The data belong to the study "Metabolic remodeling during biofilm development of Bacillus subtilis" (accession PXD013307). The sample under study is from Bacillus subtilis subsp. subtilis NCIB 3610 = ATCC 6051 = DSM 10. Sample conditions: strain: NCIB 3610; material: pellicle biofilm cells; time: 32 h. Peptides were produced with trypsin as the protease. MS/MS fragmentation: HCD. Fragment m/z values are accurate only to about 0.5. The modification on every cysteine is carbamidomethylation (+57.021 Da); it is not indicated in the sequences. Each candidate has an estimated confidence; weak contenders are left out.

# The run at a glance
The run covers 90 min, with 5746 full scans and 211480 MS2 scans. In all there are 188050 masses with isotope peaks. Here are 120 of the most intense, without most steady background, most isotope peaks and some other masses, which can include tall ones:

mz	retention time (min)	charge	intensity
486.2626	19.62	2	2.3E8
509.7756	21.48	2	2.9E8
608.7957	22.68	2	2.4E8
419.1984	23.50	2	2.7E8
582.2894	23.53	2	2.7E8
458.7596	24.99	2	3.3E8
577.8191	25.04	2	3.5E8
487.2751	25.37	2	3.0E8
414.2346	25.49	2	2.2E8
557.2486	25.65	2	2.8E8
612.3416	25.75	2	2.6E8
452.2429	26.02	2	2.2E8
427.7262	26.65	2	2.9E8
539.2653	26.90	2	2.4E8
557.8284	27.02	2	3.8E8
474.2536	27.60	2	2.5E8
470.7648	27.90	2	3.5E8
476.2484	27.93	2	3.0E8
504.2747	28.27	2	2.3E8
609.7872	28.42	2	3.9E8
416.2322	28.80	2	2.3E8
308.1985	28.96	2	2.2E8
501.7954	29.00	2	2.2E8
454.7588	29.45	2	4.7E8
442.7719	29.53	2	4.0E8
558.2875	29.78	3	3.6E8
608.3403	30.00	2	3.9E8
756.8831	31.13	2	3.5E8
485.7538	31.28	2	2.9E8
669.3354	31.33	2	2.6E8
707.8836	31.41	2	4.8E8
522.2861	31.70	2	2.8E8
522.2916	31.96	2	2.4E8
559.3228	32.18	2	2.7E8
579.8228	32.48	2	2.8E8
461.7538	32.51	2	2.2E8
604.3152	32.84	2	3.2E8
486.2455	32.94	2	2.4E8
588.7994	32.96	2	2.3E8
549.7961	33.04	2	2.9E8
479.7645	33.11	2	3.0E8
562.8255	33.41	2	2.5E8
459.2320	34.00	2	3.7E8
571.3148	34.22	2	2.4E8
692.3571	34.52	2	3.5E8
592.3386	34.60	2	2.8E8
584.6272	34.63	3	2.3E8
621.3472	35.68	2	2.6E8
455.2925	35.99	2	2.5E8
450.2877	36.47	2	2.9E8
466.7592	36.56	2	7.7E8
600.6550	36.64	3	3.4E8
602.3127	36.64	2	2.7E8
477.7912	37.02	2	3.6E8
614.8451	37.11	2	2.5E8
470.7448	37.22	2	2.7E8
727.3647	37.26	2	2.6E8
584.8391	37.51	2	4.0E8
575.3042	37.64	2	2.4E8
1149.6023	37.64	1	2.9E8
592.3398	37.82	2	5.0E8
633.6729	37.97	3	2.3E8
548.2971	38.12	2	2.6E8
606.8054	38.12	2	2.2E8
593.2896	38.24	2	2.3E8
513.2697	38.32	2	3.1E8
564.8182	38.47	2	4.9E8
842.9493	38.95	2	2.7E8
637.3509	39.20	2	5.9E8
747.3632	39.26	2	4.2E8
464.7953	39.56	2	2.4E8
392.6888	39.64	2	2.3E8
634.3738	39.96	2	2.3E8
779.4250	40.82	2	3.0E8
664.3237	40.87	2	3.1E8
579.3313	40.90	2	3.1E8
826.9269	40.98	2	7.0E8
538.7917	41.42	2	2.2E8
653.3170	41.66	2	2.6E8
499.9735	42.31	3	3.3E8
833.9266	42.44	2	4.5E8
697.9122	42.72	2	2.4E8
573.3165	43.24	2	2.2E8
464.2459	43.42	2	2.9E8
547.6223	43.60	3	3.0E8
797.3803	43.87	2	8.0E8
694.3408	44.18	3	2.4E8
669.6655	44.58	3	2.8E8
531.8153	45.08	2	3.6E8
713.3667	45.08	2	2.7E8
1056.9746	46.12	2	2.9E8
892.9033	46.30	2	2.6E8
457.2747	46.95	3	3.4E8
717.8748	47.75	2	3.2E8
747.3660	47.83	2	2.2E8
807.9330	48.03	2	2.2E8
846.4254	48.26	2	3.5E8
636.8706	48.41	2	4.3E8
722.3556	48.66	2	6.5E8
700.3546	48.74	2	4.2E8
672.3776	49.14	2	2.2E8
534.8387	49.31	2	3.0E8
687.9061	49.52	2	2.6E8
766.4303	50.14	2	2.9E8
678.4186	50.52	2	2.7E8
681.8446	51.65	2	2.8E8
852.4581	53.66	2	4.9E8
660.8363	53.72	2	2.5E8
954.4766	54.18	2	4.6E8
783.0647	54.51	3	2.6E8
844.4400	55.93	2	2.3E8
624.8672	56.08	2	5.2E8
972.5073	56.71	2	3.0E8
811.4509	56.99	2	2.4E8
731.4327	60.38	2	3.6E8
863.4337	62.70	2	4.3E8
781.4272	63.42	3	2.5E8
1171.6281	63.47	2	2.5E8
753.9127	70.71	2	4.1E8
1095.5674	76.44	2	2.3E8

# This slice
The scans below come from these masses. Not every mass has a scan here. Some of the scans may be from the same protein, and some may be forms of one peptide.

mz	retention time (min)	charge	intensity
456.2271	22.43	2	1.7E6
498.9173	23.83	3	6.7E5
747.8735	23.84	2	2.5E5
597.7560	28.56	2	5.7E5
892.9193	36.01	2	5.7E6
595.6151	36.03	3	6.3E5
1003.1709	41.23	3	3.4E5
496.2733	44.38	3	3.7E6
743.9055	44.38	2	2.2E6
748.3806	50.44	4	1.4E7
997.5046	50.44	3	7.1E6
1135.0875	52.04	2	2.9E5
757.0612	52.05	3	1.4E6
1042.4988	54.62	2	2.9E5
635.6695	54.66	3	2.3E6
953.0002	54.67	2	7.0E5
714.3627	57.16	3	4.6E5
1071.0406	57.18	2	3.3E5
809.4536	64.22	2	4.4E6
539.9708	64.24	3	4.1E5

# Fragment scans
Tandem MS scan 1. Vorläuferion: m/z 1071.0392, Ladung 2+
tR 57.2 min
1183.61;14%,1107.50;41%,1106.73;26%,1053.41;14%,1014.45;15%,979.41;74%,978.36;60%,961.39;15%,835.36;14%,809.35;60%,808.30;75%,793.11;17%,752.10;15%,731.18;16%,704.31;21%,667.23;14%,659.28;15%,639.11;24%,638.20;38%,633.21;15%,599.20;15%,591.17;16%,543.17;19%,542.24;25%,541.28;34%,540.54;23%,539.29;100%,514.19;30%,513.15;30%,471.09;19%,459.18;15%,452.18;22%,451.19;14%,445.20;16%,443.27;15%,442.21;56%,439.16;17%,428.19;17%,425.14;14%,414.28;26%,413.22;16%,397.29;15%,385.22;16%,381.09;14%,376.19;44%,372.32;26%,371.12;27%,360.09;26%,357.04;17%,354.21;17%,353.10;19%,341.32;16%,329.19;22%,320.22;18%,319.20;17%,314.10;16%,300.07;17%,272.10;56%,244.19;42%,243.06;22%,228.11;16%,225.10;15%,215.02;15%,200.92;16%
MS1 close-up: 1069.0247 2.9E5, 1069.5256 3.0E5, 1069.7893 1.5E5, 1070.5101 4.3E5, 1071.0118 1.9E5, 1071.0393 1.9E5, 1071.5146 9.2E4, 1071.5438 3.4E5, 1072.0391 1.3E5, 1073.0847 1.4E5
Fragment assignments: 319.20 y3+, 376.19 y4+, 539.29 y5+, 638.20 y6+, 808.30 y8+, 978.36 y10+, 272.10 b3+, 385.22 b4+, 442.21 b5+, 541.28 b6+, 704.31 b7+, 835.36 b8+, 244.19 a3+, 414.28 a5+, 443.27 b5+ isotope
Possible identities:
* AAELGVYMAEQGIGLVYGGSR (confident)

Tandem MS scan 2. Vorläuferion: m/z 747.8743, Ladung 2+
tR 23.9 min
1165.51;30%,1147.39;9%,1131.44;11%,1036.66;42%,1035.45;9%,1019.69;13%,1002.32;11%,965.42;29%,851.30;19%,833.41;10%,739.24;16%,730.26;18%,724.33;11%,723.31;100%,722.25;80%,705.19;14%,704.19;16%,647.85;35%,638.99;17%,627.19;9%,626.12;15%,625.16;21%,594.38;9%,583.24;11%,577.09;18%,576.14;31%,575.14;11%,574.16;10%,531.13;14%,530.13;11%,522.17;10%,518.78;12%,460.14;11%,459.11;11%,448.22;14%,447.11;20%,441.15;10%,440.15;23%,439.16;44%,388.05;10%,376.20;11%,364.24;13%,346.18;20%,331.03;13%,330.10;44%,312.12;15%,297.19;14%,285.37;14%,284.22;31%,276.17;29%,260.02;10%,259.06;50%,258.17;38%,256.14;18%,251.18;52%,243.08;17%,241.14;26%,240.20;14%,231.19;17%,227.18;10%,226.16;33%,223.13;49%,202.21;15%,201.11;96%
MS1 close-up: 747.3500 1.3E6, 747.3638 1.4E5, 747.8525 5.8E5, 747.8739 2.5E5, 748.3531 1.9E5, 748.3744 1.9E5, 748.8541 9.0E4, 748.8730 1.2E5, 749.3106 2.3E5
Fragment assignments: 522.17 y4+, 1002.32 y8+, 1131.44 y9+, 251.18 b2+, 364.24 b3+, 594.38 b5+, 346.18 b3-H2O+, 223.13 a2+
Possible identities:
* HLIETIEHCSQK (probable)

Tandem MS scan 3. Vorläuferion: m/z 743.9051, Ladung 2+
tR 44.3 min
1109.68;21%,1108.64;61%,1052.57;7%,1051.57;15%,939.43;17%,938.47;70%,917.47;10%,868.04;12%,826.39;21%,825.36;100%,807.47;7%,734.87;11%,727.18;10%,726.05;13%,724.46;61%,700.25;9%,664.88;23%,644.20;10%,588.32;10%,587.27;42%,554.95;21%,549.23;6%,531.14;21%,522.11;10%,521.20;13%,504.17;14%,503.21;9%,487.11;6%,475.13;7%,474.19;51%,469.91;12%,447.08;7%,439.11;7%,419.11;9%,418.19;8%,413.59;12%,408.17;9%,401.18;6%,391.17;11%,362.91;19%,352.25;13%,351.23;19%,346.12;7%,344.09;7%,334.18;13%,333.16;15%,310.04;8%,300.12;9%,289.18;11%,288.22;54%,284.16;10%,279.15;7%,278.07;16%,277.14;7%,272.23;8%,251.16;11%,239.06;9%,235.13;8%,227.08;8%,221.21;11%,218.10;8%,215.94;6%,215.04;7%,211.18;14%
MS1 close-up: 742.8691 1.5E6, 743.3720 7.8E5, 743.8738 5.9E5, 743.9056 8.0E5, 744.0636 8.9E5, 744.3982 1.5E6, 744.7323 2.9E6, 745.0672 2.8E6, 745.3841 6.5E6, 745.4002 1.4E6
Fragment assignments: 288.22 y2+, 474.19 y4+, 587.27 y5+, 724.46 y6+, 825.36 y7+, 938.47 y8+, 469.91 y8++, 1051.57 y9+, 1108.64 y10+, 554.95 y10++, 664.88 y12++, 549.23 b6+, 807.47 y7-H2O+, 418.19 b5-H2O+, 531.14 b6-H2O+, 644.20 b7-H2O+, 408.17 a5+, 521.20 a6+, 734.87 parent-H2O++, 475.13 y4+ isotope, 588.32 y5+ isotope, 826.39 y7+ isotope, 939.43 y8+ isotope, 1109.68 y10+ isotope
Possible identities:
* GTGYGLLTHIGELR (confident)

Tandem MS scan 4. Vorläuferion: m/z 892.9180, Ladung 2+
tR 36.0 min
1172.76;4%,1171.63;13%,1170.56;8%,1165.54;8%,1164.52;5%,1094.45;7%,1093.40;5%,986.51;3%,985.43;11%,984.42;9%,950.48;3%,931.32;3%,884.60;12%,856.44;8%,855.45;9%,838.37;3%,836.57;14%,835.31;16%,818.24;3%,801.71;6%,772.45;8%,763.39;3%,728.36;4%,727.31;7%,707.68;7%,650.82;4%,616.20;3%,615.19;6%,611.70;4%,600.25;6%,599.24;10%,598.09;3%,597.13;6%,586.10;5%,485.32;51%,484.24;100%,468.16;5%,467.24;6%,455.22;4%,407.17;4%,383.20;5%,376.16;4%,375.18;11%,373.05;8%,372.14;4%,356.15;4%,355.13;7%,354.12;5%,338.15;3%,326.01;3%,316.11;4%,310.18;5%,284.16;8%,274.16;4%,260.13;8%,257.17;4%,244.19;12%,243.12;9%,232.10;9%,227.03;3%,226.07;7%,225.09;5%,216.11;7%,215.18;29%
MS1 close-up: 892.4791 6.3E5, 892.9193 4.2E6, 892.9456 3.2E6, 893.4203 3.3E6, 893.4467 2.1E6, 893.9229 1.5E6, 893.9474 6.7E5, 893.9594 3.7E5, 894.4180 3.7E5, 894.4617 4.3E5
Fragment assignments: 310.18 y2+, 835.31 y8+, 1093.40 y11+, 1164.52 y12+, 215.18 b2+, 375.18 b3+, 836.57 b8+, 950.48 b9+, 376.16 b3+ isotope
Possible identities:
* TICVFAGSNPGGNEAYK (probable)

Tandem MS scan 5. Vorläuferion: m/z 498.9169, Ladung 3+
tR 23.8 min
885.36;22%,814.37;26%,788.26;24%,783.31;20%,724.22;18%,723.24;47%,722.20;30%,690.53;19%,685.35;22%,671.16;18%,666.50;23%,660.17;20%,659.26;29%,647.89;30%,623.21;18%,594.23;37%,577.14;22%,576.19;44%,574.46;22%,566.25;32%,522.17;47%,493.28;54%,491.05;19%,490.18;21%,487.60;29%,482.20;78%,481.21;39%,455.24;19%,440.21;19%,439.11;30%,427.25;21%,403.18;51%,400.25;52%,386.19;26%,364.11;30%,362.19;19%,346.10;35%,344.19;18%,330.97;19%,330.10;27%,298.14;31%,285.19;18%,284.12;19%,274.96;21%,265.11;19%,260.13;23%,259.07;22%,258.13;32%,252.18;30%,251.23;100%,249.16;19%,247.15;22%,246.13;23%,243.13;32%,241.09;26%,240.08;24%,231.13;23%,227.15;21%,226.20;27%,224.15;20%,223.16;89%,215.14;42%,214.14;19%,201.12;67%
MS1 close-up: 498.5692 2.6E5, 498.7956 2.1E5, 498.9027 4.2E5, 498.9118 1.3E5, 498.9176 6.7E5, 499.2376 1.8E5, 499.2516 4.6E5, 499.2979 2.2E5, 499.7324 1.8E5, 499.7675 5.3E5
Same neutral mass as scan 2, at another charge and at about the same time. Recurring here: that scan's b2+, b3+, b5+ and y4+.
Fragment assignments: 362.19 y3+, 522.17 y4+, 659.26 y5+, 330.10 y5++, 788.26 y6+, 566.25 y9++, 623.21 y10++, 251.23 b2+, 364.11 b3+, 493.28 b4+, 594.23 b5+, 298.14 b5++, 344.19 y3-H2O+, 223.16 a2+
Possible identities:
* HLIETIEHCSQK (confident)

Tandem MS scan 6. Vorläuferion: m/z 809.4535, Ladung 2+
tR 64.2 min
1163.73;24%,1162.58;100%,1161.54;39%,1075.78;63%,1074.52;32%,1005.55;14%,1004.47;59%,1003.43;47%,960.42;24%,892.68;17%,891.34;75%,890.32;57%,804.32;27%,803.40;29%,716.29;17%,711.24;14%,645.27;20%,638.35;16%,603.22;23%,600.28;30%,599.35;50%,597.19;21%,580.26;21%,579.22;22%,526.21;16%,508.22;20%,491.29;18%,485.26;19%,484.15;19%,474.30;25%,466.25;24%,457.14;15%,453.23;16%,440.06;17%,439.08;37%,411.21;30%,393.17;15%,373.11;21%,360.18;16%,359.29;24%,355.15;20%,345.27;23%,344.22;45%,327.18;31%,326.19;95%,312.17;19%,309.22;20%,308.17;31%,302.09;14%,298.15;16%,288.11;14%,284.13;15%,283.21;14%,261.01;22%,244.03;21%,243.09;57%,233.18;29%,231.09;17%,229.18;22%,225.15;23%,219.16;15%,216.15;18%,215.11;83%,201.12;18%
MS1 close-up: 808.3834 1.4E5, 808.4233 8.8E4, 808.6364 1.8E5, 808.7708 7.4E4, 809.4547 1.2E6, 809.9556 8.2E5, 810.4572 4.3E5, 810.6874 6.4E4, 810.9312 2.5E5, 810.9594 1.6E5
Fragment assignments: 359.29 y3+, 474.30 y4+, 603.22 y5+, 716.29 y6+, 803.40 y7+, 890.32 y8+, 1003.43 y9+, 1074.52 y10+, 1161.54 y11+, 243.09 b2+, 344.22 b3+, 457.14 b4+, 225.15 b2-H2O+, 326.19 b3-H2O+, 439.08 b4-H2O+, 526.21 b5-H2O+, 597.19 b6-H2O+, 215.11 a2+
Possible identities:
* ELTLSALSSIEDLVK (confident)

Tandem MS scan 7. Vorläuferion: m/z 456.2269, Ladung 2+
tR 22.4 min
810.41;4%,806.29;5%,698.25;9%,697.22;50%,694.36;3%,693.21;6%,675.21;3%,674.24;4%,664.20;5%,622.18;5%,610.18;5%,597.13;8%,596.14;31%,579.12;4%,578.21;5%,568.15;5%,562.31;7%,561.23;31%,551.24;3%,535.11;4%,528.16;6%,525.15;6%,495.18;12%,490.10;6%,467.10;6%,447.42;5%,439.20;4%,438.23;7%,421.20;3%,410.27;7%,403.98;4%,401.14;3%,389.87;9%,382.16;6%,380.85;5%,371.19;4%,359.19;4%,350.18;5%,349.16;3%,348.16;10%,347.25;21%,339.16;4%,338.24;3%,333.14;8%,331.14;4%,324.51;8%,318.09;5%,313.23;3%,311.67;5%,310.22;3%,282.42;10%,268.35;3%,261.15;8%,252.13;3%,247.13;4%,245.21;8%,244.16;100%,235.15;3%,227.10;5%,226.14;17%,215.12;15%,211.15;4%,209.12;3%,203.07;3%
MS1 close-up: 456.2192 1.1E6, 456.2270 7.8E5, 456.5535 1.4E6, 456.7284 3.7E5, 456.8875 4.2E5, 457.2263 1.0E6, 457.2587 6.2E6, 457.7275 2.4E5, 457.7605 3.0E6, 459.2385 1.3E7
Fragment assignments: 261.15 y2+, 348.16 y3+, 495.18 y4+, 610.18 y5+, 697.22 y6+, 810.41 y7+, 215.12 b2+, 244.16 y2-NH3+, 331.14 y3-NH3+, 698.25 y6+ isotope
Possible identities:
* TLSDFSNK (confident)

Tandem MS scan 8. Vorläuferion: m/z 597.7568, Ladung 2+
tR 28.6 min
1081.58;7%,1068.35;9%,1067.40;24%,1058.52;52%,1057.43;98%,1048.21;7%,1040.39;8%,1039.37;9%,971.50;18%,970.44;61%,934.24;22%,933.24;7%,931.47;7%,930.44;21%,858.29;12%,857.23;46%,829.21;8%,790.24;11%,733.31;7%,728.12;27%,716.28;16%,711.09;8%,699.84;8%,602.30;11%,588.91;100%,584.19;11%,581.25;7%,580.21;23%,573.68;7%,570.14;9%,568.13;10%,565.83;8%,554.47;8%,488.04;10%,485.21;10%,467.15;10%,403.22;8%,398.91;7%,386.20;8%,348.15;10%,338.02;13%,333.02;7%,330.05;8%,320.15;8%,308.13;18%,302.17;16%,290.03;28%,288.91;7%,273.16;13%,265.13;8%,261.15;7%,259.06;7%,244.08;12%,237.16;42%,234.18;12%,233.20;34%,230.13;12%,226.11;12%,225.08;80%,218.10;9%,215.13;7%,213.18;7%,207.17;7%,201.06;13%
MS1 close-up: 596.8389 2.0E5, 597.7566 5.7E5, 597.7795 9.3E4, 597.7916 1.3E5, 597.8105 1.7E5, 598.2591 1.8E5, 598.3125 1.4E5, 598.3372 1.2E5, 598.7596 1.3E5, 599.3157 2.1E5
Fragment assignments: 290.03 y2+, 568.13 y4+, 728.12 y5+, 857.23 y6+, 970.44 y7+, 1057.43 y8+, 225.08 b2+, 338.02 b3+, 467.15 b4+, 711.09 y5-NH3+, 1039.37 y8-H2O+, 207.17 b2-H2O+, 320.15 b3-H2O+, 588.91 parent-H2O++, 858.29 y6+ isotope, 971.50 y7+ isotope, 1058.52 y8+ isotope
Possible identities:
* HSIECFMDR (confident)

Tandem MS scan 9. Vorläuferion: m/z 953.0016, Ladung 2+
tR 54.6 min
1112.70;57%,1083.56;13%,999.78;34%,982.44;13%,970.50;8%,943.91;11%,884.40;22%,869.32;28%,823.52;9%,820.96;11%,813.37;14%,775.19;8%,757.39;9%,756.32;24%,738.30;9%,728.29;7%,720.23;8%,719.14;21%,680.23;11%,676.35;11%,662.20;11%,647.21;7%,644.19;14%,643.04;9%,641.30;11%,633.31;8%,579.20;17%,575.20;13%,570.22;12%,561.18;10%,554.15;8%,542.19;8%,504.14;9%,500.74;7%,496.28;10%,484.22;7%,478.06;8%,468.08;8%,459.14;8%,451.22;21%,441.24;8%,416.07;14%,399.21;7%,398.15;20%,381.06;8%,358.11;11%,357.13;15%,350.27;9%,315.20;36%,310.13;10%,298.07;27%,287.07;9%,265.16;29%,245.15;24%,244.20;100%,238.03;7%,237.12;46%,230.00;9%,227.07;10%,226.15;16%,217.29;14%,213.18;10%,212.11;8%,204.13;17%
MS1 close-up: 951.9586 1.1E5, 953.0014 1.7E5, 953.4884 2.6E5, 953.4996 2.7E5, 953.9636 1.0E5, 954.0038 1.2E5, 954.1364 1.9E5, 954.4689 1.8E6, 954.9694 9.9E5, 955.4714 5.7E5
Fragment assignments: 244.20 y2+, 357.13 y3+, 504.14 y4+, 575.20 y5+, 676.35 y6+, 813.37 y7+, 884.40 y8+, 999.78 y9+, 500.74 y9++, 1112.70 y10+, 820.96 y14++, 265.16 b2+, 451.22 b3+, 579.20 b4+, 680.23 b5+, 226.15 y2-H2O+, 982.44 y9-NH3+, 561.18 b4-H2O+, 662.20 b5-H2O+, 237.12 a2+, 943.91 parent-H2O++
Possible identities:
* TYWQTILDAHTAFLPK (confident)

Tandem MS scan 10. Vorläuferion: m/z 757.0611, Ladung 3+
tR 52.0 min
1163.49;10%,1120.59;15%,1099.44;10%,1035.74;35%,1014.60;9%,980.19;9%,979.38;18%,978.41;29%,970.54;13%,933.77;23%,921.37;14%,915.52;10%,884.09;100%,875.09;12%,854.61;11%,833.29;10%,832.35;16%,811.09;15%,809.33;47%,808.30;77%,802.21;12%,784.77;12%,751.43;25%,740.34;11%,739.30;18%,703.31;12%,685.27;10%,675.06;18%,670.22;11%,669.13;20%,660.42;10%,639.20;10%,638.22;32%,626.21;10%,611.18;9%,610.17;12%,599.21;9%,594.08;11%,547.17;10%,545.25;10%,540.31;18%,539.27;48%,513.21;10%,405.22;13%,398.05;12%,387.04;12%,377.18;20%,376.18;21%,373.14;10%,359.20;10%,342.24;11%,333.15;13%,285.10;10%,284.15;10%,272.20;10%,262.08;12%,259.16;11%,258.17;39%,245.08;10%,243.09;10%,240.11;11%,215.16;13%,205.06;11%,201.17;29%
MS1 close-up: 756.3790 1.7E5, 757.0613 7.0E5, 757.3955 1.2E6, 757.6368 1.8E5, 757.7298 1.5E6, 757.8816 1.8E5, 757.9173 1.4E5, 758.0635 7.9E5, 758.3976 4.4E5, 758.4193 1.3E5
Compared with scan 1, this peptide measures about 128.10 Da heavier. Recurring here: scan 1's y4+, y5+, y6+, y8+ and y10+. Moved by the same mass: scan 1's b4+ to 513.21 (b5+ here), b7+ to 832.35 (b8+ here).
Fragment assignments: 262.08 y2+, 376.18 y4+, 539.27 y5+, 638.22 y6+, 808.30 y8+, 921.37 y9+, 978.41 y10+, 1035.74 y20++, 513.21 b5+, 832.35 b8+, 1163.49 b11+, 675.06 b13++, 243.09 a3+, 540.31 y5+ isotope, 639.20 y6+ isotope, 809.33 y8+ isotope, 833.29 b8+ isotope, 979.38 y10+ isotope
Possible identities:
* KAAELGVYMAEQGIGLVYGGSR (confident)

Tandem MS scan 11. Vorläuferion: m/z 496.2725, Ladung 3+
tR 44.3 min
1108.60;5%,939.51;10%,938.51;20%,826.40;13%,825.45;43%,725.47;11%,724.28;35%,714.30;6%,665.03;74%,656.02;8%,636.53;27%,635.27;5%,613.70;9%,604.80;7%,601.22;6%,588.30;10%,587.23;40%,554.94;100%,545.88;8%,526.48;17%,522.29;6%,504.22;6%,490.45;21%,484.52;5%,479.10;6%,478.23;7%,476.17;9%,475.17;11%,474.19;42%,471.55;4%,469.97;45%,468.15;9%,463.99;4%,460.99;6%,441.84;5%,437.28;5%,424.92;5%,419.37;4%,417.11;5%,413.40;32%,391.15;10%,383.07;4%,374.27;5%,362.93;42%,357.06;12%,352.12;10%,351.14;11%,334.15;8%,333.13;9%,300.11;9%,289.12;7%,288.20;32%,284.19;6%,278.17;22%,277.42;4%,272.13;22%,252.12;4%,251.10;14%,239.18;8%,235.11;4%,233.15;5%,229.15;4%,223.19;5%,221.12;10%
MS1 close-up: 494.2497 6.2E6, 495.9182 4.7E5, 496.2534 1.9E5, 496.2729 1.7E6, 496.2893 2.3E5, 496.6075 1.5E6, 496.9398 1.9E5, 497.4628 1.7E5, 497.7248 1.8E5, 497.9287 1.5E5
The same neutral mass as scan 3, in a different charge state and at about the same time. The peaks in common include that scan's y5+, y6+, y7+, y8+, y8++, y10+, y10++ and y12++.
Fragment assignments: 288.20 y2+, 417.11 y3+, 474.19 y4+, 587.23 y5+, 724.28 y6+, 362.93 y6++, 825.45 y7+, 413.40 y7++, 938.51 y8+, 469.97 y8++, 526.48 y9++, 1108.60 y10+, 554.94 y10++, 636.53 y11++, 665.03 y12++, 545.88 y10-H2O++, 351.14 a4+ or y9+++, 490.45 parent-H2O+++, 475.17 y4+ isotope, 588.30 y5+ isotope, 725.47 y6+ isotope, 826.40 y7+ isotope, 939.51 y8+ isotope
Possible identities:
* GTGYGLLTHIGELR (confident)

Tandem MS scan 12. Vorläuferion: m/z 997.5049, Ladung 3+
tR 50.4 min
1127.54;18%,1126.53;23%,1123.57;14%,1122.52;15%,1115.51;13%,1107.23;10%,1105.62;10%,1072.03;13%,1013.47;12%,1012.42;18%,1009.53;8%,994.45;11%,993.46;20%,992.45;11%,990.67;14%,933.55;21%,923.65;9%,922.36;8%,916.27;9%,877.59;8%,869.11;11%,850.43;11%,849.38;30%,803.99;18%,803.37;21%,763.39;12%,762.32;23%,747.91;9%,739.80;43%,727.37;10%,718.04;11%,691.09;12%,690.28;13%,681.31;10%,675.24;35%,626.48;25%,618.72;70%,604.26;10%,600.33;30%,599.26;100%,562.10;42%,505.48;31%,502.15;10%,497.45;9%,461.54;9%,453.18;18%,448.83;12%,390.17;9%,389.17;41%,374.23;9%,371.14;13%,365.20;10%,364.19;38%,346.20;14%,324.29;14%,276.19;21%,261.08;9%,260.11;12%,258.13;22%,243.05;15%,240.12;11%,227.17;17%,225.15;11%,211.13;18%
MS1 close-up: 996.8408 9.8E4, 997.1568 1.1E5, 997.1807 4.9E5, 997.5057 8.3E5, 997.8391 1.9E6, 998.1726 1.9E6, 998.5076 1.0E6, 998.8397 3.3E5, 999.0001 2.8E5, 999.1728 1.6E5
Fragment assignments: 276.19 y2+, 389.17 y3+, 502.15 y4+, 599.26 y5+, 762.32 y6+, 849.38 y7+, 1012.42 y8+, 1126.53 y9+, 1105.62 y18++, 227.17 b2+, 364.19 b3+, 993.46 b9+, 497.45 b9++, 1122.52 b10+, 562.10 b10++, 618.72 b11++, 675.24 b12++, 739.80 b13++, 803.37 b14++, 869.11 b15++, 1115.51 b19++, 258.13 y2-H2O+, 371.14 y3-H2O+, 346.20 b3-H2O+, 365.20 b3+ isotope, 390.17 y3+ isotope, 600.33 y5+ isotope, 850.43 y7+ isotope, 1013.47 y8+ isotope, 1127.54 y9+ isotope
Possible identities:
* LIHSSSRPDELIEQMQNYSYPILEK (confident)

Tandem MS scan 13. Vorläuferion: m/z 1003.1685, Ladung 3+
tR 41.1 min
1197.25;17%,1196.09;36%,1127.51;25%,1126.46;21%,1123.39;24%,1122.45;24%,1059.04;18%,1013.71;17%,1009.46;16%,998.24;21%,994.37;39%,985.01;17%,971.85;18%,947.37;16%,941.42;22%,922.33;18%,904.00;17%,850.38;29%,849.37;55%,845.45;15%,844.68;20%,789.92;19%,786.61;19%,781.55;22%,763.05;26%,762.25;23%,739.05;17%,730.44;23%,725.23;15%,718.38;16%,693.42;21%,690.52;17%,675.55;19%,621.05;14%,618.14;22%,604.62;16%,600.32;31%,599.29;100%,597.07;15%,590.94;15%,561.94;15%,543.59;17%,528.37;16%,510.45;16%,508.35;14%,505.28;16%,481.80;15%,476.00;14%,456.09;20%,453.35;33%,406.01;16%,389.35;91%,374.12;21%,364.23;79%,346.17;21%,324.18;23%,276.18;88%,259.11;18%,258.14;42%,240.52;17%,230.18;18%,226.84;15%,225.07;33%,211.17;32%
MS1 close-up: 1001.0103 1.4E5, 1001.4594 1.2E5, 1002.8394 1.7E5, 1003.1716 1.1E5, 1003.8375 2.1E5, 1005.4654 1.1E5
Fragment assignments: 276.18 y2+, 389.35 y3+, 599.29 y5+, 762.25 y6+, 849.37 y7+, 1126.46 y9+, 364.23 b3+, 781.55 b7+, 1122.45 b10+, 561.94 b10++, 941.42 b16++, 998.24 b17++, 346.17 b3-H2O+, 730.44 b13-H2O++, 600.32 y5+ isotope, 850.38 y7+ isotope
Possible identities:
* LIHSSSRPDELIEQM(ox)QNYSYPILEK via the M+1 peak (likely)
* LIHSSSRPDELIEQM(ox)Q(deam)NYSYPILEK (unlikely)
* LIHSSSRPDELIEQ(deam)M(ox)QNYSYPILEK (unlikely)
* LIHSSSRPDELIEQM(ox)QN(deam)YSYPILEK (unlikely)

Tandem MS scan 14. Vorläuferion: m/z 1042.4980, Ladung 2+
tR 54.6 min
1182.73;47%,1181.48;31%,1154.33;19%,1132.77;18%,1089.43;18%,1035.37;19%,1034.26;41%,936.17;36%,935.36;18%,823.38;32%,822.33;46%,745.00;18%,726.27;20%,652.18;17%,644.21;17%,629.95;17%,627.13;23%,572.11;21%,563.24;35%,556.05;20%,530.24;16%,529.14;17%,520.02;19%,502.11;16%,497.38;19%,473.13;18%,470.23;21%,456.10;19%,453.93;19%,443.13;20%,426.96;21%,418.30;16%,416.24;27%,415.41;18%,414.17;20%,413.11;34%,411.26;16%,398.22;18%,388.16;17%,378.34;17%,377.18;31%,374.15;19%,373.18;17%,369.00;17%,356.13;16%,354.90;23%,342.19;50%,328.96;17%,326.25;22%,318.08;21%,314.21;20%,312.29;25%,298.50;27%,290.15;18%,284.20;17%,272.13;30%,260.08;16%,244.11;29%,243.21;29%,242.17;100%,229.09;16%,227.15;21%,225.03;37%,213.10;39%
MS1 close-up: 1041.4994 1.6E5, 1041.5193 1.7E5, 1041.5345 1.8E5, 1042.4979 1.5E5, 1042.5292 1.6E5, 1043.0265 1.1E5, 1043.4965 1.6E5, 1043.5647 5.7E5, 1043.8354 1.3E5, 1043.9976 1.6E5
Fragment assignments: 377.18 y3+, 563.24 y4+, 822.33 y7+, 935.36 y8+, 1181.48 y10+, 242.17 b2+, 373.18 b3+, 225.03 b2-NH3+, 470.23 b4-NH3+
Possible identities:
* LQMNSDAAAFVLSGDWTEK via the M+1 peak (confident)

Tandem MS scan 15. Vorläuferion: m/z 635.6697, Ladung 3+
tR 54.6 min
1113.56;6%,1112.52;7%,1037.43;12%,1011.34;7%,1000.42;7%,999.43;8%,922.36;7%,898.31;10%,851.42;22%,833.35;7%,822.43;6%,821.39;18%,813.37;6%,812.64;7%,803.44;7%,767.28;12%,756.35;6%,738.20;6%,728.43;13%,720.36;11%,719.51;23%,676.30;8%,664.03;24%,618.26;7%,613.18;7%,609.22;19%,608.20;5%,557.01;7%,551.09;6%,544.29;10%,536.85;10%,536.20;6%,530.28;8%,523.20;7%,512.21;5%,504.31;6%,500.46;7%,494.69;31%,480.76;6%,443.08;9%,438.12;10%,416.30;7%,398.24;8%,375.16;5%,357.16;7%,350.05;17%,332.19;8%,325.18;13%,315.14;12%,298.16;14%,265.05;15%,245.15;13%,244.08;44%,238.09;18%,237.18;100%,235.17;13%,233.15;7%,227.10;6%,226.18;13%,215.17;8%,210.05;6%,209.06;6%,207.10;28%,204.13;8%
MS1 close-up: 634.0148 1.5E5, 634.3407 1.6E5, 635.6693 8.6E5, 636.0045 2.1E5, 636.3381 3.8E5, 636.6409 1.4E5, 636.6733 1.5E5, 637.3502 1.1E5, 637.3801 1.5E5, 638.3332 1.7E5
Same neutral mass as scan 9, in a different charge state and at about the same time. Shared peaks include scan 9's y3+, y4+, y6+, y7+, y9+, y9++, y10+ and y14++.
Fragment assignments: 244.08 y2+, 357.16 y3+, 504.31 y4+, 676.30 y6+, 813.37 y7+, 999.43 y9+, 500.46 y9++, 1112.52 y10+, 557.01 y10++, 664.03 y12++, 821.39 y14++, 265.05 b2+, 237.18 a2+, 226.18 y2-H2O+ or b3++, 443.08 y8++ or y12+++, 1113.56 y10+ isotope
Possible identities:
* TYWQTILDAHTAFLPK (confident)

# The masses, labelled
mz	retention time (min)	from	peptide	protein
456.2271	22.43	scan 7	TLSDFSNK	ppsA
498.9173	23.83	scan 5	HLIETIEHCSQK	ppsA
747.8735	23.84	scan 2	HLIETIEHCSQK	ppsA
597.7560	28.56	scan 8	HSIECFMDR	ppsA
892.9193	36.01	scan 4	TICVFAGSNPGGNEAYK	yvdD
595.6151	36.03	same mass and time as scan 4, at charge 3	TICVFAGSNPGGNEAYK	yvdD
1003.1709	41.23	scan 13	LIHSSSRPDELIEQM(ox)QNYSYPILEK via the M+1 peak (modification uncertain)	yvdD
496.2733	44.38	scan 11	GTGYGLLTHIGELR	ppsA
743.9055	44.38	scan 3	GTGYGLLTHIGELR	ppsA
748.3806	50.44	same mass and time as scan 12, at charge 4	LIHSSSRPDELIEQMQNYSYPILEK	yvdD
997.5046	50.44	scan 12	LIHSSSRPDELIEQMQNYSYPILEK	yvdD
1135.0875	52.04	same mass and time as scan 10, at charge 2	KAAELGVYMAEQGIGLVYGGSR	yvdD
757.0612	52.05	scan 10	KAAELGVYMAEQGIGLVYGGSR	yvdD
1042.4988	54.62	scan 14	LQMNSDAAAFVLSGDWTEK via the M+1 peak	ppsA
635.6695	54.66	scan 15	TYWQTILDAHTAFLPK	ppsA
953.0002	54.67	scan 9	TYWQTILDAHTAFLPK	ppsA
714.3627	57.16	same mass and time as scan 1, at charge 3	AAELGVYMAEQGIGLVYGGSR	yvdD
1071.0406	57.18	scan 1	AAELGVYMAEQGIGLVYGGSR	yvdD
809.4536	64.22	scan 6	ELTLSALSSIEDLVK	ppsA
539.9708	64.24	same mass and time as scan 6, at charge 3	ELTLSALSSIEDLVK	ppsA

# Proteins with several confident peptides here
- Scans 1, 4, 10, 12 and 13: 4 peptides of LOG family protein YvdD (yvdD, O06986). These scans cover residues 3-19, 21-42 and 162-186 of its 191 residues.
- Scans 2, 3, 5, 6, 7, 8, 9, 11, 14 and 15: 7 peptides of Plipastatin synthase subunit A (ppsA, P39845). These scans cover residues 2288-2303, 2312-2330, 2427-2440, 2508-2516, 2520-2531 and 2537-2559 of its 2561 residues.